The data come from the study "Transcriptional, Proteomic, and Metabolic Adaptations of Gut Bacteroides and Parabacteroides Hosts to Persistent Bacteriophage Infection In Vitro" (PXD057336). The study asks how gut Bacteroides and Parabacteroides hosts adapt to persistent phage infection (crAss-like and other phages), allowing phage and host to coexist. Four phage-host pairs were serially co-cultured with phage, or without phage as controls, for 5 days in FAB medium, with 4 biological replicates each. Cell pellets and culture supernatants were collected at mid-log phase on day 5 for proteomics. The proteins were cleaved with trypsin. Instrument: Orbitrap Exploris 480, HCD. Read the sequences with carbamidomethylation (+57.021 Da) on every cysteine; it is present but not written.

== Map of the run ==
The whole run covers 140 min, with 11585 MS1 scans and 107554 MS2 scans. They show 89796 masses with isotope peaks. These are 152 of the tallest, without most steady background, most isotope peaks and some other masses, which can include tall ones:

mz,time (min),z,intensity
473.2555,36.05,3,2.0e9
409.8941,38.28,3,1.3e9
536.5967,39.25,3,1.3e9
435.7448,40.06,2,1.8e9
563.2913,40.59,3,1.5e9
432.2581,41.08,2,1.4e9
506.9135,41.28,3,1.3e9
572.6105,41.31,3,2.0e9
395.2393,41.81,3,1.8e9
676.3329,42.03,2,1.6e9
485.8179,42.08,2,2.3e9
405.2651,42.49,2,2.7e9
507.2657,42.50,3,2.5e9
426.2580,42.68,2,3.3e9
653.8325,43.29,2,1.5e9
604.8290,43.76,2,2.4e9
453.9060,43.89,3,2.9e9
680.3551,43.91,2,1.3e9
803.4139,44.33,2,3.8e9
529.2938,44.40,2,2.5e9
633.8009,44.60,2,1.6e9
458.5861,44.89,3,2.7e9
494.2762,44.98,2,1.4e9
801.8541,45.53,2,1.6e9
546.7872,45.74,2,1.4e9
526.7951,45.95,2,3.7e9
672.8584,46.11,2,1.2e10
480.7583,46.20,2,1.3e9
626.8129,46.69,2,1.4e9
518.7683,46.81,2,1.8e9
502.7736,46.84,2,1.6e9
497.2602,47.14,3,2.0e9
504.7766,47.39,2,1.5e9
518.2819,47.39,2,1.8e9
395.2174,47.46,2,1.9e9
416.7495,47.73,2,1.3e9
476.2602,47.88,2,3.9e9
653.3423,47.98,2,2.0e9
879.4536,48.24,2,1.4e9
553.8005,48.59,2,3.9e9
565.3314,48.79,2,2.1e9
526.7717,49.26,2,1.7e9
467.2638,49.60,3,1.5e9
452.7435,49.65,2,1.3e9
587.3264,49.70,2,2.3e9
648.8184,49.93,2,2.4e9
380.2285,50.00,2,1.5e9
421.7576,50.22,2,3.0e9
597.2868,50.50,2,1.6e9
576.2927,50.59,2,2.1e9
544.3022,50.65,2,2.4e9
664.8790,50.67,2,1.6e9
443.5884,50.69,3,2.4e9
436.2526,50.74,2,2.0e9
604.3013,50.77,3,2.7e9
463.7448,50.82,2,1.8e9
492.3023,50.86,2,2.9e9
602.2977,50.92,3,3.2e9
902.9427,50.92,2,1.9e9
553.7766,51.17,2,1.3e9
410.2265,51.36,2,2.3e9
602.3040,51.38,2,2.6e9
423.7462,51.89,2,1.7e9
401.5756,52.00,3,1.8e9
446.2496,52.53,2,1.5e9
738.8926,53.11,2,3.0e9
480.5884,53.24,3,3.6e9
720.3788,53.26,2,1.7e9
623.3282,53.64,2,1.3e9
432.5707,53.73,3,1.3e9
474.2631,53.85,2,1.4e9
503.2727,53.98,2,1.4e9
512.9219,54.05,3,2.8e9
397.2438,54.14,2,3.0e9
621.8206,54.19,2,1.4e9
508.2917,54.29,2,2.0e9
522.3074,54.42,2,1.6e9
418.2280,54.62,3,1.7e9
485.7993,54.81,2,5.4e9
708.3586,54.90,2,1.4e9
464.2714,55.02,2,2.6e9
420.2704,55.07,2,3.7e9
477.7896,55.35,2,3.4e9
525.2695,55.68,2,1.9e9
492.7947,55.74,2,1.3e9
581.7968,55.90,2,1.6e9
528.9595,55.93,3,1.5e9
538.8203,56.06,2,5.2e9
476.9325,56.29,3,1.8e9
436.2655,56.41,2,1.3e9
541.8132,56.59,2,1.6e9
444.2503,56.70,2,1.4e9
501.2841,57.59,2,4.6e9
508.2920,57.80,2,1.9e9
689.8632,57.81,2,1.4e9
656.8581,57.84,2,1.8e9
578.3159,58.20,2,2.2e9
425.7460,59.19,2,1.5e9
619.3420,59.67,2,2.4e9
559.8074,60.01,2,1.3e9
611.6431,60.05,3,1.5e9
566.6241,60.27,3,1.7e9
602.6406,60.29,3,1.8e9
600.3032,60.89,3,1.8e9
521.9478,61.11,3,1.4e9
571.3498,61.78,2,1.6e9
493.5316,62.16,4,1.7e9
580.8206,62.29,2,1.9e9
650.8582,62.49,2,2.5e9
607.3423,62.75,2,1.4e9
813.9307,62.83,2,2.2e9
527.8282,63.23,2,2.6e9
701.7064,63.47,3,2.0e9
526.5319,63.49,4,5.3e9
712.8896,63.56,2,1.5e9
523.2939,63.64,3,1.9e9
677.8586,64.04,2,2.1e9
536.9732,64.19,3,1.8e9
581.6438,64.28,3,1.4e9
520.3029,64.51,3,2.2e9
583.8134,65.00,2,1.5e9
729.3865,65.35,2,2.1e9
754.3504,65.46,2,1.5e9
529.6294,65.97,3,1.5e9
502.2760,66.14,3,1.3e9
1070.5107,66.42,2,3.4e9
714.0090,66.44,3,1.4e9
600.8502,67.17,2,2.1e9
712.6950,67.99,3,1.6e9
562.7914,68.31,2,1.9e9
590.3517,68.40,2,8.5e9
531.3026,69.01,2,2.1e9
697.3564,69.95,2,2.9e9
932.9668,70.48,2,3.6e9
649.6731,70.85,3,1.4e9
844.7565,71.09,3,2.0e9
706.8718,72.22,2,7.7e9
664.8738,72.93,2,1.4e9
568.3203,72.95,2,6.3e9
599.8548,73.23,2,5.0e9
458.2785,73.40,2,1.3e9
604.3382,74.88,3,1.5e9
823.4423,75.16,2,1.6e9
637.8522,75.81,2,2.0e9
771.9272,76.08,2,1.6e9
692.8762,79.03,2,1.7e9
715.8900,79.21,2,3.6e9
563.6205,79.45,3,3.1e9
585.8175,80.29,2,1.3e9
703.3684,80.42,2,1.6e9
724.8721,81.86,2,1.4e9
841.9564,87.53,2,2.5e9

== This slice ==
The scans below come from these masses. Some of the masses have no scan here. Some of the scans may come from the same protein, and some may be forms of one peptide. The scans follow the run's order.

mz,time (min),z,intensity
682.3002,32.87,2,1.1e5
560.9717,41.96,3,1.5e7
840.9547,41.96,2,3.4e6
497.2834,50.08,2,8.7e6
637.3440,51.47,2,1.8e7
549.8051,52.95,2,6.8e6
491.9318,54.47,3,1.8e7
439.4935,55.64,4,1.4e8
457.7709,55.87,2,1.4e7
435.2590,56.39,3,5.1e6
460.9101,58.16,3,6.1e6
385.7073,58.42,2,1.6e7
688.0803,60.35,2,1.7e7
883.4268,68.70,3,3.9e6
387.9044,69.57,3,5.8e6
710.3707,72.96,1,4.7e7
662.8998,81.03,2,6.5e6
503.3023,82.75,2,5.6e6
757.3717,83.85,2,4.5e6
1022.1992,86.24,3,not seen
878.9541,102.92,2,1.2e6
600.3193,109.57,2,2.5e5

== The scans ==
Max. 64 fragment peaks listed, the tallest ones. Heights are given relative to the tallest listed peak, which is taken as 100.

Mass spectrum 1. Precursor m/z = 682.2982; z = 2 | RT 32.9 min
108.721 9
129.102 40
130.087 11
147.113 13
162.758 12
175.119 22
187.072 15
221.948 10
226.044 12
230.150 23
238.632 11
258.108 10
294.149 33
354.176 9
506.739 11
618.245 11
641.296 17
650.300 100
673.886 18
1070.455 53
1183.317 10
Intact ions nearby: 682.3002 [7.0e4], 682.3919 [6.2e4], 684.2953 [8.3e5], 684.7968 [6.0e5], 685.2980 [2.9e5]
Fragment annotation: none made
Best match: not identified

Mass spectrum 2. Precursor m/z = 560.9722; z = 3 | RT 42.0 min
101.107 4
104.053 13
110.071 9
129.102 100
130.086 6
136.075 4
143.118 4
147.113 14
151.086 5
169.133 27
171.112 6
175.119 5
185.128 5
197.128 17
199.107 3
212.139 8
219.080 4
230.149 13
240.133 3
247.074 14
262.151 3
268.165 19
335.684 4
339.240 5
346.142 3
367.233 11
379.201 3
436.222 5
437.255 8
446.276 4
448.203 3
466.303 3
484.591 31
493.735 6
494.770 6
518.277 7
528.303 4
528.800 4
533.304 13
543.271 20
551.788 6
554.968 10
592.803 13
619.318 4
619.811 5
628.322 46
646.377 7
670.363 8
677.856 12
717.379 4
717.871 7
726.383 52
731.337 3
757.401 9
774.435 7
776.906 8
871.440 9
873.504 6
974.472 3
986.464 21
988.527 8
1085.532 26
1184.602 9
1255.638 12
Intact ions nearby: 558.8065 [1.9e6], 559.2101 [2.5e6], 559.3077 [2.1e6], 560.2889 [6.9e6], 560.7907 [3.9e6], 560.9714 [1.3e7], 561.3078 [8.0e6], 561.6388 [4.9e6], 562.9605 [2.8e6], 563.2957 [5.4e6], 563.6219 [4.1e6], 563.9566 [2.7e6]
Fragment annotation: 175.119 -> y1, 262.151 -> y2, 446.276 -> y4, 533.304 -> y5, 670.363 -> y6, 335.684 -> y6²⁺, 757.401 -> y7, 379.201 -> y7²⁺, 871.440 -> y8, 436.222 -> y8²⁺, 986.464 -> y9, 493.735 -> y9²⁺, 1085.532 -> y10, 543.271 -> y10²⁺, 1184.602 -> y11, 592.803 -> y11²⁺, 1255.638 -> y12, 628.322 -> y12²⁺, 677.856 -> y13²⁺, 726.383 -> y14²⁺, 484.591 -> y14³⁺, 776.906 -> y15²⁺, 518.277 -> y15³⁺, 230.149 -> b2, 619.318 -> y12-H2O²⁺, 619.811 -> y12-NH3²⁺, 717.379 -> y14-H2O²⁺, 717.871 -> y14-NH3²⁺, 212.139 -> b2-H2O, 101.107 -> a1, 554.968 -> precursor-H2O³⁺, 143.118 -> internal VA-CO, 169.133 -> internal PV-CO, 171.112 -> internal VA, 185.128 -> internal AL, 197.128 -> internal PV, 199.107 -> internal TP, 268.165 -> internal PVA, 367.233 -> internal PVAV, 466.303 -> internal PVAVV, 110.071 -> immonium H
Best match: KTPVAVVDNSHSALSR
Estimated probability: 99%
Probable co-eluting peptide: MDVQKELEK, charge 2, m/z 560.29; its peaks: 147.113 -> y1, 247.074 -> b2, 346.142 -> b3, 646.377 -> y5, 731.337 -> b6, 774.435 -> y6, 873.504 -> y7, 988.527 -> y8

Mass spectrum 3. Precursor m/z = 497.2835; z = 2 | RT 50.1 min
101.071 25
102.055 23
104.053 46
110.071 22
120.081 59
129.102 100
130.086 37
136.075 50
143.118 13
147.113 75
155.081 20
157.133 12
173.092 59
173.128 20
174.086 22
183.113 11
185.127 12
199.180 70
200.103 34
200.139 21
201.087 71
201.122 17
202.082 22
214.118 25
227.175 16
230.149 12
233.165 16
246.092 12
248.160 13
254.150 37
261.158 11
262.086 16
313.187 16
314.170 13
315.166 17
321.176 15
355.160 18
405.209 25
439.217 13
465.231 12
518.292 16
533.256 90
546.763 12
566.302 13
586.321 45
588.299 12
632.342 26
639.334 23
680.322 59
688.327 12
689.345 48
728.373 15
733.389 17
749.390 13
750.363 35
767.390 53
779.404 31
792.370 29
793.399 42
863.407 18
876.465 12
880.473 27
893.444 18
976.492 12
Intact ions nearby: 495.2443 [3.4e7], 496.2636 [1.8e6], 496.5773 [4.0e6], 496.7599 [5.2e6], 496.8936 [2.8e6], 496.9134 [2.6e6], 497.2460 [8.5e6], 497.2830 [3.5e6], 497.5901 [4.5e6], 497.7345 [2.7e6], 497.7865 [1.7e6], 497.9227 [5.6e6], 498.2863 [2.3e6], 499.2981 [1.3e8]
Fragment annotation: 147.113 -> y1, 439.217 -> y3, 639.334 -> y5, 767.390 -> y6, 880.473 -> y7, 227.175 -> b2, 129.102 -> y1-H2O, 130.086 -> y1-NH3, 749.390 -> y6-H2O, 750.363 -> y6-NH3, 199.180 -> a2, 101.071 -> immonium Q, 102.055 -> immonium E, 136.075 -> immonium Y
Best match: IIQSLYEK
Estimated probability: 65%
Other possibilities: LIQSLYEK, 20%
I/L variants: identical fragment masses.
Probable co-eluting peptide: NSIAQIAPHYTM(+15.99)K, charge 3, m/z 497.25; its peaks: 202.082 -> b2, 315.166 -> b3, 792.370 -> y6, 863.407 -> y7, 976.492 -> y8

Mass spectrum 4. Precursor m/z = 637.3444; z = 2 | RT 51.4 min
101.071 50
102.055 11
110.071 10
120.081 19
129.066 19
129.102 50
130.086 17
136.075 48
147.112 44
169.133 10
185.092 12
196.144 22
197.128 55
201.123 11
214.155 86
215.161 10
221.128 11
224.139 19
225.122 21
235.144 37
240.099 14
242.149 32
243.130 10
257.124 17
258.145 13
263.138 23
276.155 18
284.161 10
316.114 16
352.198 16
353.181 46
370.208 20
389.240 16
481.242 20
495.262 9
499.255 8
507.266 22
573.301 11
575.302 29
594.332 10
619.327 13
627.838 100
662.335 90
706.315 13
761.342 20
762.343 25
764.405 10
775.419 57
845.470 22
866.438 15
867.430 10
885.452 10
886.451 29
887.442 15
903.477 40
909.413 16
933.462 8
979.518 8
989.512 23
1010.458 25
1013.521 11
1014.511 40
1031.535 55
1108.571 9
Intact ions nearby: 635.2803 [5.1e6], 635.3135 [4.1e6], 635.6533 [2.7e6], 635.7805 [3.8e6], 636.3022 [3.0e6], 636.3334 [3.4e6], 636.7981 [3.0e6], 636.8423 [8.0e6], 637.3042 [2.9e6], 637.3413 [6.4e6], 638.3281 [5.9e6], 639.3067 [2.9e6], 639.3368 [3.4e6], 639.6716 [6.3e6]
Fragment annotation: 147.112 -> y1, 276.155 -> y2, 389.240 -> y3, 575.302 -> y5, 662.335 -> y6, 775.419 -> y7, 903.477 -> y8, 1031.535 -> y9, 242.149 -> b2, 370.208 -> b3, 129.102 -> y1-H2O, 130.086 -> y1-NH3, 258.145 -> y2-H2O, 886.451 -> y8-NH3, 1013.521 -> y9-H2O, 1014.511 -> y9-NH3, 507.266 -> y9-H2O²⁺, 224.139 -> b2-H2O, 225.122 -> b2-NH3, 352.198 -> b3-H2O, 353.181 -> b3-NH3, 481.242 -> b4-NH3, 866.438 -> b8-H2O, 979.518 -> b9-H2O, 1108.571 -> b10-H2O, 101.071 -> a1, 214.155 -> a2, 627.838 -> precursor-H2O²⁺, 201.123 -> internal LS, 257.124 -> internal QQ, 102.055 -> immonium E
Best match: QIQQLSGELEK at M+1
Estimated probability: 90%

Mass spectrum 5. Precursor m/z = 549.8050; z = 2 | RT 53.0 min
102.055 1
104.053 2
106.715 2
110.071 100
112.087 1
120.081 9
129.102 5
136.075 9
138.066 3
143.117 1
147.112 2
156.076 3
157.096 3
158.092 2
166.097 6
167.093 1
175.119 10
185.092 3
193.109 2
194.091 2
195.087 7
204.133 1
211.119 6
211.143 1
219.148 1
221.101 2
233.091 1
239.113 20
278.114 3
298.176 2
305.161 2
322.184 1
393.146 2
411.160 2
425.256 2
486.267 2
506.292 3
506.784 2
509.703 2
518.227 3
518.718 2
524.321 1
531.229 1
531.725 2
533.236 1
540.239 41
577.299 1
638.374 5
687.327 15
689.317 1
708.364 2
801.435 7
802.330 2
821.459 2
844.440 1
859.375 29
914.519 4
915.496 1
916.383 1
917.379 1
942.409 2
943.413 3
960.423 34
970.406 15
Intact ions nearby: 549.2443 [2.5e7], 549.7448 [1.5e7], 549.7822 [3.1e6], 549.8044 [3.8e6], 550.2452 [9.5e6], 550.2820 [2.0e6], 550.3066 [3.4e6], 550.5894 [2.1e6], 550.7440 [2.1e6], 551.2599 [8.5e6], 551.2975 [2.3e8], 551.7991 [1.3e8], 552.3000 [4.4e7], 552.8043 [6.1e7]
Fragment annotation: 175.119 -> y1, 638.374 -> y5, 801.435 -> y6, 914.519 -> y7, 506.292 -> y8²⁺, 185.092 -> b2, 298.176 -> b3, 158.092 -> y1-NH3, 157.096 -> a2, 110.071 -> immonium H, 112.087 -> immonium R-NH3, 136.075 -> immonium Y
Best match: SPLYNVLHR
Estimated probability: 99%
Probable co-eluting peptide: HTGDFSMFR, charge 2, m/z 549.24; its peaks: 239.113 -> b2, 322.184 -> y2, 411.160 -> b4, 687.327 -> y5, 859.375 -> y7, 960.423 -> y8

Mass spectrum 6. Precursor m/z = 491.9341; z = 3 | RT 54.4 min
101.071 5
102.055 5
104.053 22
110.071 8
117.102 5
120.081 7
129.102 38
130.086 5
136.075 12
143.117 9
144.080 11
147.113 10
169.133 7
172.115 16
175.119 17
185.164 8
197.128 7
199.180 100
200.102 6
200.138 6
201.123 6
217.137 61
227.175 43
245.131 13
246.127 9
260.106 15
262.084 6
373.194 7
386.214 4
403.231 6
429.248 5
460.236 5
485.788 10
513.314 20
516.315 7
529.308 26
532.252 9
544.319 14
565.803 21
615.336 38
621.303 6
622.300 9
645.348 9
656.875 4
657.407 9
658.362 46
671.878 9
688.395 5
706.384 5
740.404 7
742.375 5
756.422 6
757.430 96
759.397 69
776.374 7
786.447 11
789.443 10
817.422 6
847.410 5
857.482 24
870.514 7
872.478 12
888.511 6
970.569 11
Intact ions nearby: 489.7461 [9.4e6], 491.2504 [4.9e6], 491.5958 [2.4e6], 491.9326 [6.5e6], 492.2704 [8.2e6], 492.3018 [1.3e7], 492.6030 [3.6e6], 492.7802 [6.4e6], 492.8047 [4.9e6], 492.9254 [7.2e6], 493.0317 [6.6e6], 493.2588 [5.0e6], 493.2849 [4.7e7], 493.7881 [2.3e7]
Fragment annotation: 175.119 -> y1, 529.308 -> y5, 657.407 -> y6, 786.447 -> y7, 857.482 -> y8, 429.248 -> y8²⁺, 970.569 -> y9, 485.788 -> y9²⁺, 565.803 -> y10²⁺, 615.336 -> y11²⁺, 671.878 -> y12²⁺, 245.131 -> b2, 217.137 -> a2, 102.055 -> immonium E, 104.053 -> immonium M
Best match: MIVCIAEKPSVAR
Estimated probability: 99%
Probable co-eluting peptide: LIVNGQAIR, charge 2, m/z 492.30; its peaks: 227.175 -> b2, 544.319 -> y5, 658.362 -> y6, 757.430 -> y7, 870.514 -> y8

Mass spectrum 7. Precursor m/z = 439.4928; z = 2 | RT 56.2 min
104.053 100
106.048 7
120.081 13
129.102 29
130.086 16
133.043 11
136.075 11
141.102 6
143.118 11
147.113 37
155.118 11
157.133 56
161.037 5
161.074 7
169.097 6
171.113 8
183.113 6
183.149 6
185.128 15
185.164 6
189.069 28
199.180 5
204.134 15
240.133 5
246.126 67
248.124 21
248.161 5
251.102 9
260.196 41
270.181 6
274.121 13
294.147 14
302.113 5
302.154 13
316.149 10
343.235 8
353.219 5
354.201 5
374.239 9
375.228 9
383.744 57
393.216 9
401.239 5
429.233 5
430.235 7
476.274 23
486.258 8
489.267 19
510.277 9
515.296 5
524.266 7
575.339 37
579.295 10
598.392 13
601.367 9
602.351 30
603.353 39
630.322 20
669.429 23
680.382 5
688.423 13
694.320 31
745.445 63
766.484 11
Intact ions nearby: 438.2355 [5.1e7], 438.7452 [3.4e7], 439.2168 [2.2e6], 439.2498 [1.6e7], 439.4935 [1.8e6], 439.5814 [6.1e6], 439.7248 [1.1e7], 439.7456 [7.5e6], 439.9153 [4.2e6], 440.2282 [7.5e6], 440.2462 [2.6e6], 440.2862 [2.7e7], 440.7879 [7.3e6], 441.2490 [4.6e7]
Fragment annotation: none made
Best match: no confident match
Part of the spectrum fits: MGIVTDIK, charge 2, m/z 438.75; its peaks: 147.113 -> y1, 189.069 -> b2, 260.196 -> y2, 302.154 -> b3, 476.274 -> y4, 575.339 -> y5, 688.423 -> y6, 745.445 -> y7

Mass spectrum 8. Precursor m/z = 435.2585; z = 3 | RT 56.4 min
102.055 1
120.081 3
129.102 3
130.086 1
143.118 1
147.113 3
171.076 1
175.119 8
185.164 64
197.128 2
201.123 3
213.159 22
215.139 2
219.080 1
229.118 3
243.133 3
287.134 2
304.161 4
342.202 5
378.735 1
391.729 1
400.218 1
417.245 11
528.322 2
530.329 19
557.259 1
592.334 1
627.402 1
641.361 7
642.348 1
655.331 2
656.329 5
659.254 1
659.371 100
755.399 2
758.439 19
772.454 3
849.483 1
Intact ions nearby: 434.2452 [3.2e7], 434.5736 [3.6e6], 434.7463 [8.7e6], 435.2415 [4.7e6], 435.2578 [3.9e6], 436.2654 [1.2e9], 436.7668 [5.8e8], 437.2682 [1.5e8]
Fragment annotation: 147.113 -> y1, 849.483 -> y7, 243.133 -> b2, 342.202 -> b3, 129.102 -> y1-H2O, 130.086 -> y1-NH3, 215.139 -> a2, 102.055 -> immonium E
Best match: IEVLSYVKPQK
Estimated probability: 90%

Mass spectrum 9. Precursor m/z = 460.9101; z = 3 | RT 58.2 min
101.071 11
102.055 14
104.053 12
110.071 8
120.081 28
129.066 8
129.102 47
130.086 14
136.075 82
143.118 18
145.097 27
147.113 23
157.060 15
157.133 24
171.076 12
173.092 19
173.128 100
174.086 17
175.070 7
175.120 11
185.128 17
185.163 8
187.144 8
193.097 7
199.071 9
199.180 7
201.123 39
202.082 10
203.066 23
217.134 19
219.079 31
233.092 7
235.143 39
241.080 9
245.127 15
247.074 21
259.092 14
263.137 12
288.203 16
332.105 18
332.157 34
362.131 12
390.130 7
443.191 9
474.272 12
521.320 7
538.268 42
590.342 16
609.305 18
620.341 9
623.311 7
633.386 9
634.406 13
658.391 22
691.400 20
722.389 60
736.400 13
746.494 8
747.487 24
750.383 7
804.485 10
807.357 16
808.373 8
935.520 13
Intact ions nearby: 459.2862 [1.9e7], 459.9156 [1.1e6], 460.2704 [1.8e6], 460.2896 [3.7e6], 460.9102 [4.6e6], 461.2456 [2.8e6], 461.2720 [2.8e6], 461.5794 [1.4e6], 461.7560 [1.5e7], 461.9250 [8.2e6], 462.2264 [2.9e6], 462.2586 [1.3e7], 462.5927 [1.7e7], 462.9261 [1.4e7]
Fragment annotation: 147.113 -> y1, 590.342 -> y5, 691.400 -> y6, 804.485 -> y7, 935.520 -> y8, 202.082 -> b2, 129.102 -> y1-H2O, 130.086 -> y1-NH3, 609.305 -> b11-NH3²⁺, 174.086 -> a2, 104.053 -> immonium M, 120.081 -> immonium F
Best match: NSPFMITDVTKK
Estimated probability: 90%

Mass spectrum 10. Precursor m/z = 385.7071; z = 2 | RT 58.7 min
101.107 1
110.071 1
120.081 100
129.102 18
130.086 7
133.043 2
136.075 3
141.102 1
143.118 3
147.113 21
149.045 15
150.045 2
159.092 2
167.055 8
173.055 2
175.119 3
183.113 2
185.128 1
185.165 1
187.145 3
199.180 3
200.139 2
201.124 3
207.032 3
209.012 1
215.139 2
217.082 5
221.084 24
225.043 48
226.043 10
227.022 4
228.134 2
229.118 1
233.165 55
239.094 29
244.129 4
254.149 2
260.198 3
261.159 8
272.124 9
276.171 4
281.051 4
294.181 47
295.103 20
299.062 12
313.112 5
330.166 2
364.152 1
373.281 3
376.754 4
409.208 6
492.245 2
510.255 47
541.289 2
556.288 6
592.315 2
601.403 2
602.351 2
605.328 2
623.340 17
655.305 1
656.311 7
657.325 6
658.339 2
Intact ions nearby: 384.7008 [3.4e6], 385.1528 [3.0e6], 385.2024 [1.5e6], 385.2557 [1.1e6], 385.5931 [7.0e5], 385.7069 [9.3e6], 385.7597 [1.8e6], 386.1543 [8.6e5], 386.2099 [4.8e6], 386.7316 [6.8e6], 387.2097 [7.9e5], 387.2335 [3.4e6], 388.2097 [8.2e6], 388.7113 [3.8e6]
Fragment annotation: 147.113 -> y1, 261.159 -> y2, 657.325 -> y6, 201.124 -> b2, 510.255 -> b5, 129.102 -> y1-H2O, 130.086 -> y1-NH3, 244.129 -> y2-NH3, 183.113 -> b2-H2O, 492.245 -> b5-H2O, 101.107 -> immonium K
Best match: ISPDPNK
Estimated probability: 90%

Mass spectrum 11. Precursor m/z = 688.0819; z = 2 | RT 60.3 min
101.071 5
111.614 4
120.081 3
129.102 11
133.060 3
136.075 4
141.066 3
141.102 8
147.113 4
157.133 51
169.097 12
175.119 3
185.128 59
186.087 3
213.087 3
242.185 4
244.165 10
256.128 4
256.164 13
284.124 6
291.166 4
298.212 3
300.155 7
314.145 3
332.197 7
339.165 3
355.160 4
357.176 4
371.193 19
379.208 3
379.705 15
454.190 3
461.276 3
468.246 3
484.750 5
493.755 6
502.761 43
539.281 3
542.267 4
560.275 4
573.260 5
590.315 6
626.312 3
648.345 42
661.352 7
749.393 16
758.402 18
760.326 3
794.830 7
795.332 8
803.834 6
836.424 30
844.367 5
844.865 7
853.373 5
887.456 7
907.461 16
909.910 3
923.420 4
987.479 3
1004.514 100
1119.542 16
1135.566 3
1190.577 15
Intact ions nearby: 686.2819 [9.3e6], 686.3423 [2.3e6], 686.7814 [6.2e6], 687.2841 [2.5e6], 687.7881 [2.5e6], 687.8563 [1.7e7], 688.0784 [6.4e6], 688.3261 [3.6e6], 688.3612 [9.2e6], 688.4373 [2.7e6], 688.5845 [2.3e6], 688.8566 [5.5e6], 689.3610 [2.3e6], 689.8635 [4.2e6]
Fragment annotation: none made
Best match: unidentified

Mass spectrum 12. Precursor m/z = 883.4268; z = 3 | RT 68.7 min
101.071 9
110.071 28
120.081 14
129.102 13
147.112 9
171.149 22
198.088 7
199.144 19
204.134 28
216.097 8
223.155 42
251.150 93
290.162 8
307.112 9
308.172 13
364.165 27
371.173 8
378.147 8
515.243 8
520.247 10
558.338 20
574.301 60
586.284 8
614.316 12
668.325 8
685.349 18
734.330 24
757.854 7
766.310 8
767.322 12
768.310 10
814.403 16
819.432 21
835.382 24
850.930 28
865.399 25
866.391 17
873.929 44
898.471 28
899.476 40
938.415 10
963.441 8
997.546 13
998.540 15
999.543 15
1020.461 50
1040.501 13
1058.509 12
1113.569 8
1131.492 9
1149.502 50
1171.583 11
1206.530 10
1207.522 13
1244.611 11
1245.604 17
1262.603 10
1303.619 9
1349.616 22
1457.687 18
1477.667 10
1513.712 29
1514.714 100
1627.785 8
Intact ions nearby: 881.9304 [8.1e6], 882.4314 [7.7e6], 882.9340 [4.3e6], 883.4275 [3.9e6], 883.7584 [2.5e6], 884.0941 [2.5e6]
Fragment annotation: 147.112 -> y1, 204.134 -> y2, 364.165 -> y3, 574.301 -> y5, 734.330 -> y6, 835.382 -> y7, 963.441 -> y8, 1020.461 -> y9, 1149.502 -> y10, 1262.603 -> y11, 1349.616 -> y12, 1477.667 -> y13, 199.144 -> b2, 614.316 -> b6, 685.349 -> b7, 1058.509 -> b11, 1171.583 -> b12, 129.102 -> y1-H2O, 1131.492 -> y10-H2O, 668.325 -> b7-NH3, 1040.501 -> b11-H2O, 171.149 -> a2, 371.173 -> internal CPL, 101.071 -> immonium Q
Best match: VVETNAAGTSQIQSIEGQTCPLCGK
Estimated probability: 99%
Probable co-eluting peptide: HLGPDMDVPAGDIGVGGR, charge 2, m/z 881.93; its peaks: 251.150 -> b2, 308.172 -> b3, 558.338 -> y6, 898.471 -> y10, 997.546 -> y11

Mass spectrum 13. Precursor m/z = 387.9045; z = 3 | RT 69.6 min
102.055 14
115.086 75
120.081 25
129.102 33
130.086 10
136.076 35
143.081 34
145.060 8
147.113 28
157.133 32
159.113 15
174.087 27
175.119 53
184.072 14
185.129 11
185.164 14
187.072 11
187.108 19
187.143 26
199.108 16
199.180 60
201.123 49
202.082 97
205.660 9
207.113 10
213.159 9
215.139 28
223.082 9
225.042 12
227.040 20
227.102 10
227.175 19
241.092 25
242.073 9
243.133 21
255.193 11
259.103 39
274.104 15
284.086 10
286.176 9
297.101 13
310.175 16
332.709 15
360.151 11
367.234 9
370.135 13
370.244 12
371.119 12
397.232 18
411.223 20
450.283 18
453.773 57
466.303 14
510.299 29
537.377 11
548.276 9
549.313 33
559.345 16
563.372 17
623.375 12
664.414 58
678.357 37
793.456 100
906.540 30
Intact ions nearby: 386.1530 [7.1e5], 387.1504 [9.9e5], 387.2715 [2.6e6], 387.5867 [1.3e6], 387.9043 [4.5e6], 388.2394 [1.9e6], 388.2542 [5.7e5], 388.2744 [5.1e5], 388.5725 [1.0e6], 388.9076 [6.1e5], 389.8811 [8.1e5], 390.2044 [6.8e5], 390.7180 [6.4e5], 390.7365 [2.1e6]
Fragment annotation: 175.119 -> y1, 450.283 -> y3, 563.372 -> y4, 664.414 -> y5, 332.709 -> y5²⁺, 793.456 -> y6, 397.232 -> y6²⁺, 906.540 -> y7, 453.773 -> y7²⁺, 143.081 -> b2, 115.086 -> a2, 102.055 -> immonium E, 120.081 -> immonium F
Best match: AAIIETLFKR
Estimated probability: 99%

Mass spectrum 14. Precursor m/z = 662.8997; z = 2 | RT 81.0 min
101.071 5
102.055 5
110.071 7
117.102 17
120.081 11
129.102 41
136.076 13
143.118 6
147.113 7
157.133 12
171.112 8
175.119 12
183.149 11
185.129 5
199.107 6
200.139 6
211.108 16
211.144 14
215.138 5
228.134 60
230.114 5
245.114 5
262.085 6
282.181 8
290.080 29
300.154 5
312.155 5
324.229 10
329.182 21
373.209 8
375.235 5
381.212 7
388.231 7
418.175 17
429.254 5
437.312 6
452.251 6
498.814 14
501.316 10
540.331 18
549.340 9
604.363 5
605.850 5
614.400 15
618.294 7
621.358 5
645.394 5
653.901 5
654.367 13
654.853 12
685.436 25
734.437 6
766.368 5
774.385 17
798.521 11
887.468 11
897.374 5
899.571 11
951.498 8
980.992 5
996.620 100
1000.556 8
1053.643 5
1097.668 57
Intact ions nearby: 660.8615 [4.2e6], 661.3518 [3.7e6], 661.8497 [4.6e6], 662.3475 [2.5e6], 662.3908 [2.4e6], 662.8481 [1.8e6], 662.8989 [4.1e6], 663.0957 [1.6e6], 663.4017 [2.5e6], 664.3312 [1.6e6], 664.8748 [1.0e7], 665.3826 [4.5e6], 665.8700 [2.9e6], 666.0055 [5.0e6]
Fragment annotation: 175.119 -> y1, 388.231 -> y3, 501.316 -> y4, 614.400 -> y5, 685.436 -> y6, 798.521 -> y7, 899.571 -> y8, 996.620 -> y9, 498.814 -> y9²⁺, 1097.668 -> y10, 549.340 -> y10²⁺, 228.134 -> b2, 329.182 -> b3, 540.331 -> y10-H2O²⁺, 604.363 -> y11-H2O²⁺, 211.108 -> b2-NH3, 312.155 -> b3-NH3, 200.139 -> a2, 653.901 -> precursor-H2O²⁺, 157.133 -> internal LA-CO, 171.112 -> internal TP-CO, 185.129 -> internal LA, 199.107 -> internal TP, 215.138 -> internal TL, 230.114 -> internal QT, 300.154 -> internal TPT, 101.071 -> immonium Q
Best match: VQTPTLALIVNR
Estimated probability: 99%

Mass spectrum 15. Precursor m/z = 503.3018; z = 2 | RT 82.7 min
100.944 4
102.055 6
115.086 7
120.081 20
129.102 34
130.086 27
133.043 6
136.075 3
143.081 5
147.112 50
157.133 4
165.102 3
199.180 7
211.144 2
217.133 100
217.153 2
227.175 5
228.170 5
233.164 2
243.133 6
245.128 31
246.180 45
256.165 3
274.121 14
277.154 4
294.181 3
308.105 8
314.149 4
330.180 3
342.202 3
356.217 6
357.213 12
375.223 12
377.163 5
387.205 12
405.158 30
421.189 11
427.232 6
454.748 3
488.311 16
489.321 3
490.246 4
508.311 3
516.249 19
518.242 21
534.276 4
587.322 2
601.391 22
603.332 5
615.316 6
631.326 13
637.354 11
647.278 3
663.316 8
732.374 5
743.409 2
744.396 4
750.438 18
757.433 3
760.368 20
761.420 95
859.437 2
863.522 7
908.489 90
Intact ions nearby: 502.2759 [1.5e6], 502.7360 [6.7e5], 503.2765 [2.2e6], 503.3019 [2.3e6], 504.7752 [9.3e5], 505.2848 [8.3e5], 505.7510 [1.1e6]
Compared with scan 13, the neutral mass is about 156.10 Da lighter. Recurring here: that scan's b2. Moved by the same mass: that scan's y3 to 294.181 (y2 here), y5 to 508.311 (y4 here), y6 to 637.354 (y5 here), y7 to 750.438 (y6 here).
Fragment annotation: 147.112 -> y1, 294.181 -> y2, 508.311 -> y4, 637.354 -> y5, 750.438 -> y6, 863.522 -> y7, 143.081 -> b2, 256.165 -> b3, 129.102 -> y1-H2O, 130.086 -> y1-NH3, 277.154 -> y2-NH3, 115.086 -> a2, 228.170 -> a3, 102.055 -> immonium E, 120.081 -> immonium F
Best match: AAIIETLFK
Estimated probability: 99%

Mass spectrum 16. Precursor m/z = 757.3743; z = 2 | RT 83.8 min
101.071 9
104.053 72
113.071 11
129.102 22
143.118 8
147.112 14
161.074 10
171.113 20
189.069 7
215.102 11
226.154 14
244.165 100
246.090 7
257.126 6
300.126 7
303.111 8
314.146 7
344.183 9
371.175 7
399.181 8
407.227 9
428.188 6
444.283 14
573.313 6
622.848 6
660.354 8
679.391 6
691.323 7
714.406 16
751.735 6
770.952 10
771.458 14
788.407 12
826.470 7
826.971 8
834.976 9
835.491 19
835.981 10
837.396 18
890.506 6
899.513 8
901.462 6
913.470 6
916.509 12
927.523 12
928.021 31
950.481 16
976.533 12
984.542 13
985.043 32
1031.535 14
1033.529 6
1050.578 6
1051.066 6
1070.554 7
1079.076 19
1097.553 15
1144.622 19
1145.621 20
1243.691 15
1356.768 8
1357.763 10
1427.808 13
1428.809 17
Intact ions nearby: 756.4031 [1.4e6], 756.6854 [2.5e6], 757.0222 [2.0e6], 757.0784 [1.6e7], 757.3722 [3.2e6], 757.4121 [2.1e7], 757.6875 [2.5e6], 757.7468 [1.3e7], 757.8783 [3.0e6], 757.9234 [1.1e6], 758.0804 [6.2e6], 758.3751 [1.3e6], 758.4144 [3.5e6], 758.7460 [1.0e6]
Fragment annotation: 147.112 -> y1, 244.165 -> y2, 407.227 -> y3, 837.396 -> y7, 950.481 -> y8, 1097.553 -> y9, 215.102 -> b2, 129.102 -> y1-H2O, 226.154 -> y2-H2O
Best match: VDTTFLSDDIYPK
Estimated probability: 99%
Probable co-eluting peptide: LGMNGQQIALVLDKQTDSLPK, charge 3, m/z 757.08; its peaks: 171.113 -> b2, 444.283 -> y4, 660.354 -> y6, 788.407 -> y7, 916.509 -> y8, 1031.535 -> y9, 1144.622 -> y10, 1243.691 -> y11, 1356.768 -> y12, 1427.808 -> y13

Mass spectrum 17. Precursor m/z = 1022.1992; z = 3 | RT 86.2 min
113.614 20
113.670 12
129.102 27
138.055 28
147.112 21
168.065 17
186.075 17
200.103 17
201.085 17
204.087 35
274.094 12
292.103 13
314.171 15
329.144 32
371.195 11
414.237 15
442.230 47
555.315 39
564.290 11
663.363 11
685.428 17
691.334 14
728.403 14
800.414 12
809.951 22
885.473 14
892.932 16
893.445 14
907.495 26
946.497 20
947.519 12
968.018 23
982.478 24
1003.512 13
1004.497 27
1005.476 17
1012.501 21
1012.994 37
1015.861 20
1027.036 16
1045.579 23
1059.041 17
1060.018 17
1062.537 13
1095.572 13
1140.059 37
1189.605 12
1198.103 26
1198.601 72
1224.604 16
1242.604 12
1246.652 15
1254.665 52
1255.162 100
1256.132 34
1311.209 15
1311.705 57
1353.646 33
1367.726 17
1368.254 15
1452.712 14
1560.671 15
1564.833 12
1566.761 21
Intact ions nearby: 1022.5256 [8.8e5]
Fragment annotation: none made
Best match: unassigned

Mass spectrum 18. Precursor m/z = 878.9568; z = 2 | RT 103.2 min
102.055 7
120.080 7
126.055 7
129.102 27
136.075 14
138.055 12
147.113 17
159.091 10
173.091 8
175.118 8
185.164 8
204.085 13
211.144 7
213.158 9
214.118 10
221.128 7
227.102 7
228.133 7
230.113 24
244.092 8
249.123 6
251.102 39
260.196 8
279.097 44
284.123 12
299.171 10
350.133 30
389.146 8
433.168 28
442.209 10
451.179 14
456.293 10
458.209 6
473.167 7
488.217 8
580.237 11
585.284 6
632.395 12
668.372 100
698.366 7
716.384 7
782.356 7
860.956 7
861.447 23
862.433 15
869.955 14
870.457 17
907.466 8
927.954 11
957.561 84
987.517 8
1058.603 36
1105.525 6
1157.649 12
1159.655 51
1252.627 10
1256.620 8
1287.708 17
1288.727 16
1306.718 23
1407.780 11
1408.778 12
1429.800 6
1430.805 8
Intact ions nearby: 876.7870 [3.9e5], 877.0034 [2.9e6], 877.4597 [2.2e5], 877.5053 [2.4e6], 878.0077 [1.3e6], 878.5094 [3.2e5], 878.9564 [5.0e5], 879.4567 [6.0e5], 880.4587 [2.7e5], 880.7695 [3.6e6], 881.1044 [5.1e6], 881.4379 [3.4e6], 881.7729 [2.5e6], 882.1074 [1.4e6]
Fragment annotation: 147.113 -> y1, 260.196 -> y2, 632.395 -> y6, 957.561 -> y9, 1058.603 -> y10, 1159.655 -> y11, 1306.718 -> y12, 1407.780 -> y13, 279.097 -> b2, 350.133 -> b3, 451.179 -> b4, 129.102 -> y1-H2O, 433.168 -> b4-H2O, 580.237 -> b5-H2O, 251.102 -> a2, 869.955 -> precursor-H2O²⁺, 173.091 -> internal AT, 211.144 -> internal PL, 221.128 -> internal TF-CO, 249.123 -> internal TF, 585.284 -> internal PLDGTT, 120.080 -> immonium F, 136.075 -> immonium Y, 870.457 -> precursor-H2O²⁺ isotope, 1408.778 -> y13 isotope
Best match: DYATFTTPLDGTTLLK
Estimated probability: 99%

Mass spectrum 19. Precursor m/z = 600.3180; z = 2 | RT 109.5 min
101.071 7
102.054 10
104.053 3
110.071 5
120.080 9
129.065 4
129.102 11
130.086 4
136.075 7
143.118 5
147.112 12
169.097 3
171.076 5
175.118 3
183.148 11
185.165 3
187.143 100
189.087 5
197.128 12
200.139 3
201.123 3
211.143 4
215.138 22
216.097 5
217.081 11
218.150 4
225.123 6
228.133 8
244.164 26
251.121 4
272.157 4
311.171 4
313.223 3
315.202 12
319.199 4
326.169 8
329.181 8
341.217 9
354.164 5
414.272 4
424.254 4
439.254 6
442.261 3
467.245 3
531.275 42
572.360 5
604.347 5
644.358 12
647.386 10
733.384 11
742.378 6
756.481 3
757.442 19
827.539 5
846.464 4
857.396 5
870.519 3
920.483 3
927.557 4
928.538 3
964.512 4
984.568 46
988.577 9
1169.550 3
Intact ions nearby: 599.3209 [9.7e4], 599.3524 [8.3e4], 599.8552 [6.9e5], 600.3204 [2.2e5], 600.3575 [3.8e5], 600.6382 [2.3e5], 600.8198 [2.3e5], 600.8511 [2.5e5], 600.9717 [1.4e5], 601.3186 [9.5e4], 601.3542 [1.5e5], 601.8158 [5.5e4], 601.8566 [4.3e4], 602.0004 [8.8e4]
Fragment annotation: 147.112 -> y1, 244.164 -> y2, 604.347 -> y5, 733.384 -> y6, 846.464 -> y7, 225.123 -> b2, 354.164 -> b3, 467.245 -> b4, 857.396 -> b7, 129.102 -> y1-H2O, 130.086 -> y1-NH3, 197.128 -> a2, 326.169 -> a3, 439.254 -> a4, 101.071 -> immonium Q, 102.054 -> immonium E, 120.080 -> immonium F
Best match: (-17.03)-QLEIENFVPK
Estimated probability: 99%
Probable co-eluting peptide: TIGGIIIPDTAK, charge 2, m/z 599.86; its peaks: 215.138 -> b2, 218.150 -> y2, 272.157 -> b3, 329.181 -> b4, 442.261 -> b5, 531.275 -> y5, 644.358 -> y6, 757.442 -> y7, 984.568 -> y10

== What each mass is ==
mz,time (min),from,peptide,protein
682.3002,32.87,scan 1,unassigned,-
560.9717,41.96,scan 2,KTPVAVVDNSHSALSR,ABC transporter permease (A0A412XQL1)
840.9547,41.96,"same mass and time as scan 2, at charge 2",KTPVAVVDNSHSALSR,ABC transporter permease (A0A412XQL1)
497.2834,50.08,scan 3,IIQSLYEK (I or L uncertain),DNA topoisomerase (A0A6N2RC29)
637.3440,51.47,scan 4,QIQQLSGELEK at M+1,-
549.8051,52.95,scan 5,SPLYNVLHR,ABC transporter permease (A0A412XQL1)
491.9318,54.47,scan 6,MIVCIAEKPSVAR,DNA topoisomerase (A0A6N2RC29)
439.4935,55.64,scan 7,unassigned,-
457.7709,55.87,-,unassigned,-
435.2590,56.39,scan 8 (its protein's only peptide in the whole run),IEVLSYVKPQK,DUF4891 domain-containing protein (A0AB37ME66) (rests on one peptide)
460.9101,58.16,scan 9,NSPFMITDVTKK,DNA topoisomerase (A0A6N2RC29)
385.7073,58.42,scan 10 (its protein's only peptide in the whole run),ISPDPNK,Uncharacterized protein (A0A7L5EIB0) (rests on one peptide)
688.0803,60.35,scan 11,unassigned,-
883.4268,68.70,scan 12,VVETNAAGTSQIQSIEGQTCPLCGK,DNA topoisomerase (A0A6N2RC29)
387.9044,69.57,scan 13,AAIIETLFKR,DNA topoisomerase (A0A6N2RC29)
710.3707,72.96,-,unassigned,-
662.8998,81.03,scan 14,VQTPTLALIVNR,DNA topoisomerase (A0A6N2RC29)
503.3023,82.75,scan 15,AAIIETLFK,DNA topoisomerase (A0A6N2RC29)
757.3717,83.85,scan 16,VDTTFLSDDIYPK,DNA topoisomerase (A0A6N2RC29)
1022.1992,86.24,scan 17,unassigned,-
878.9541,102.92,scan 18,DYATFTTPLDGTTLLK,DNA topoisomerase (A0A6N2RC29)
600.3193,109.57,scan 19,(-17.03)-QLEIENFVPK,DNA topoisomerase (A0A6N2RC29)

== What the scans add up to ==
- Scans 2 and 5: 2 peptides of ABC transporter permease (DWW10_24620, A0A412XQL1, Bacteroides intestinalis). These scans cover residues 3-11 and 444-459 of its 817 residues.
- Scans 3, 6, 9, 12, 13, 14, 15, 16, 18 and 19: 10 peptides of DNA topoisomerase (topB_1, A0A6N2RC29, Bacteroides intestinalis). These scans cover residues 1-13, 192-213, 282-293, 326-333, 341-353, 363-378, 542-551 and 668-692 of its 718 residues.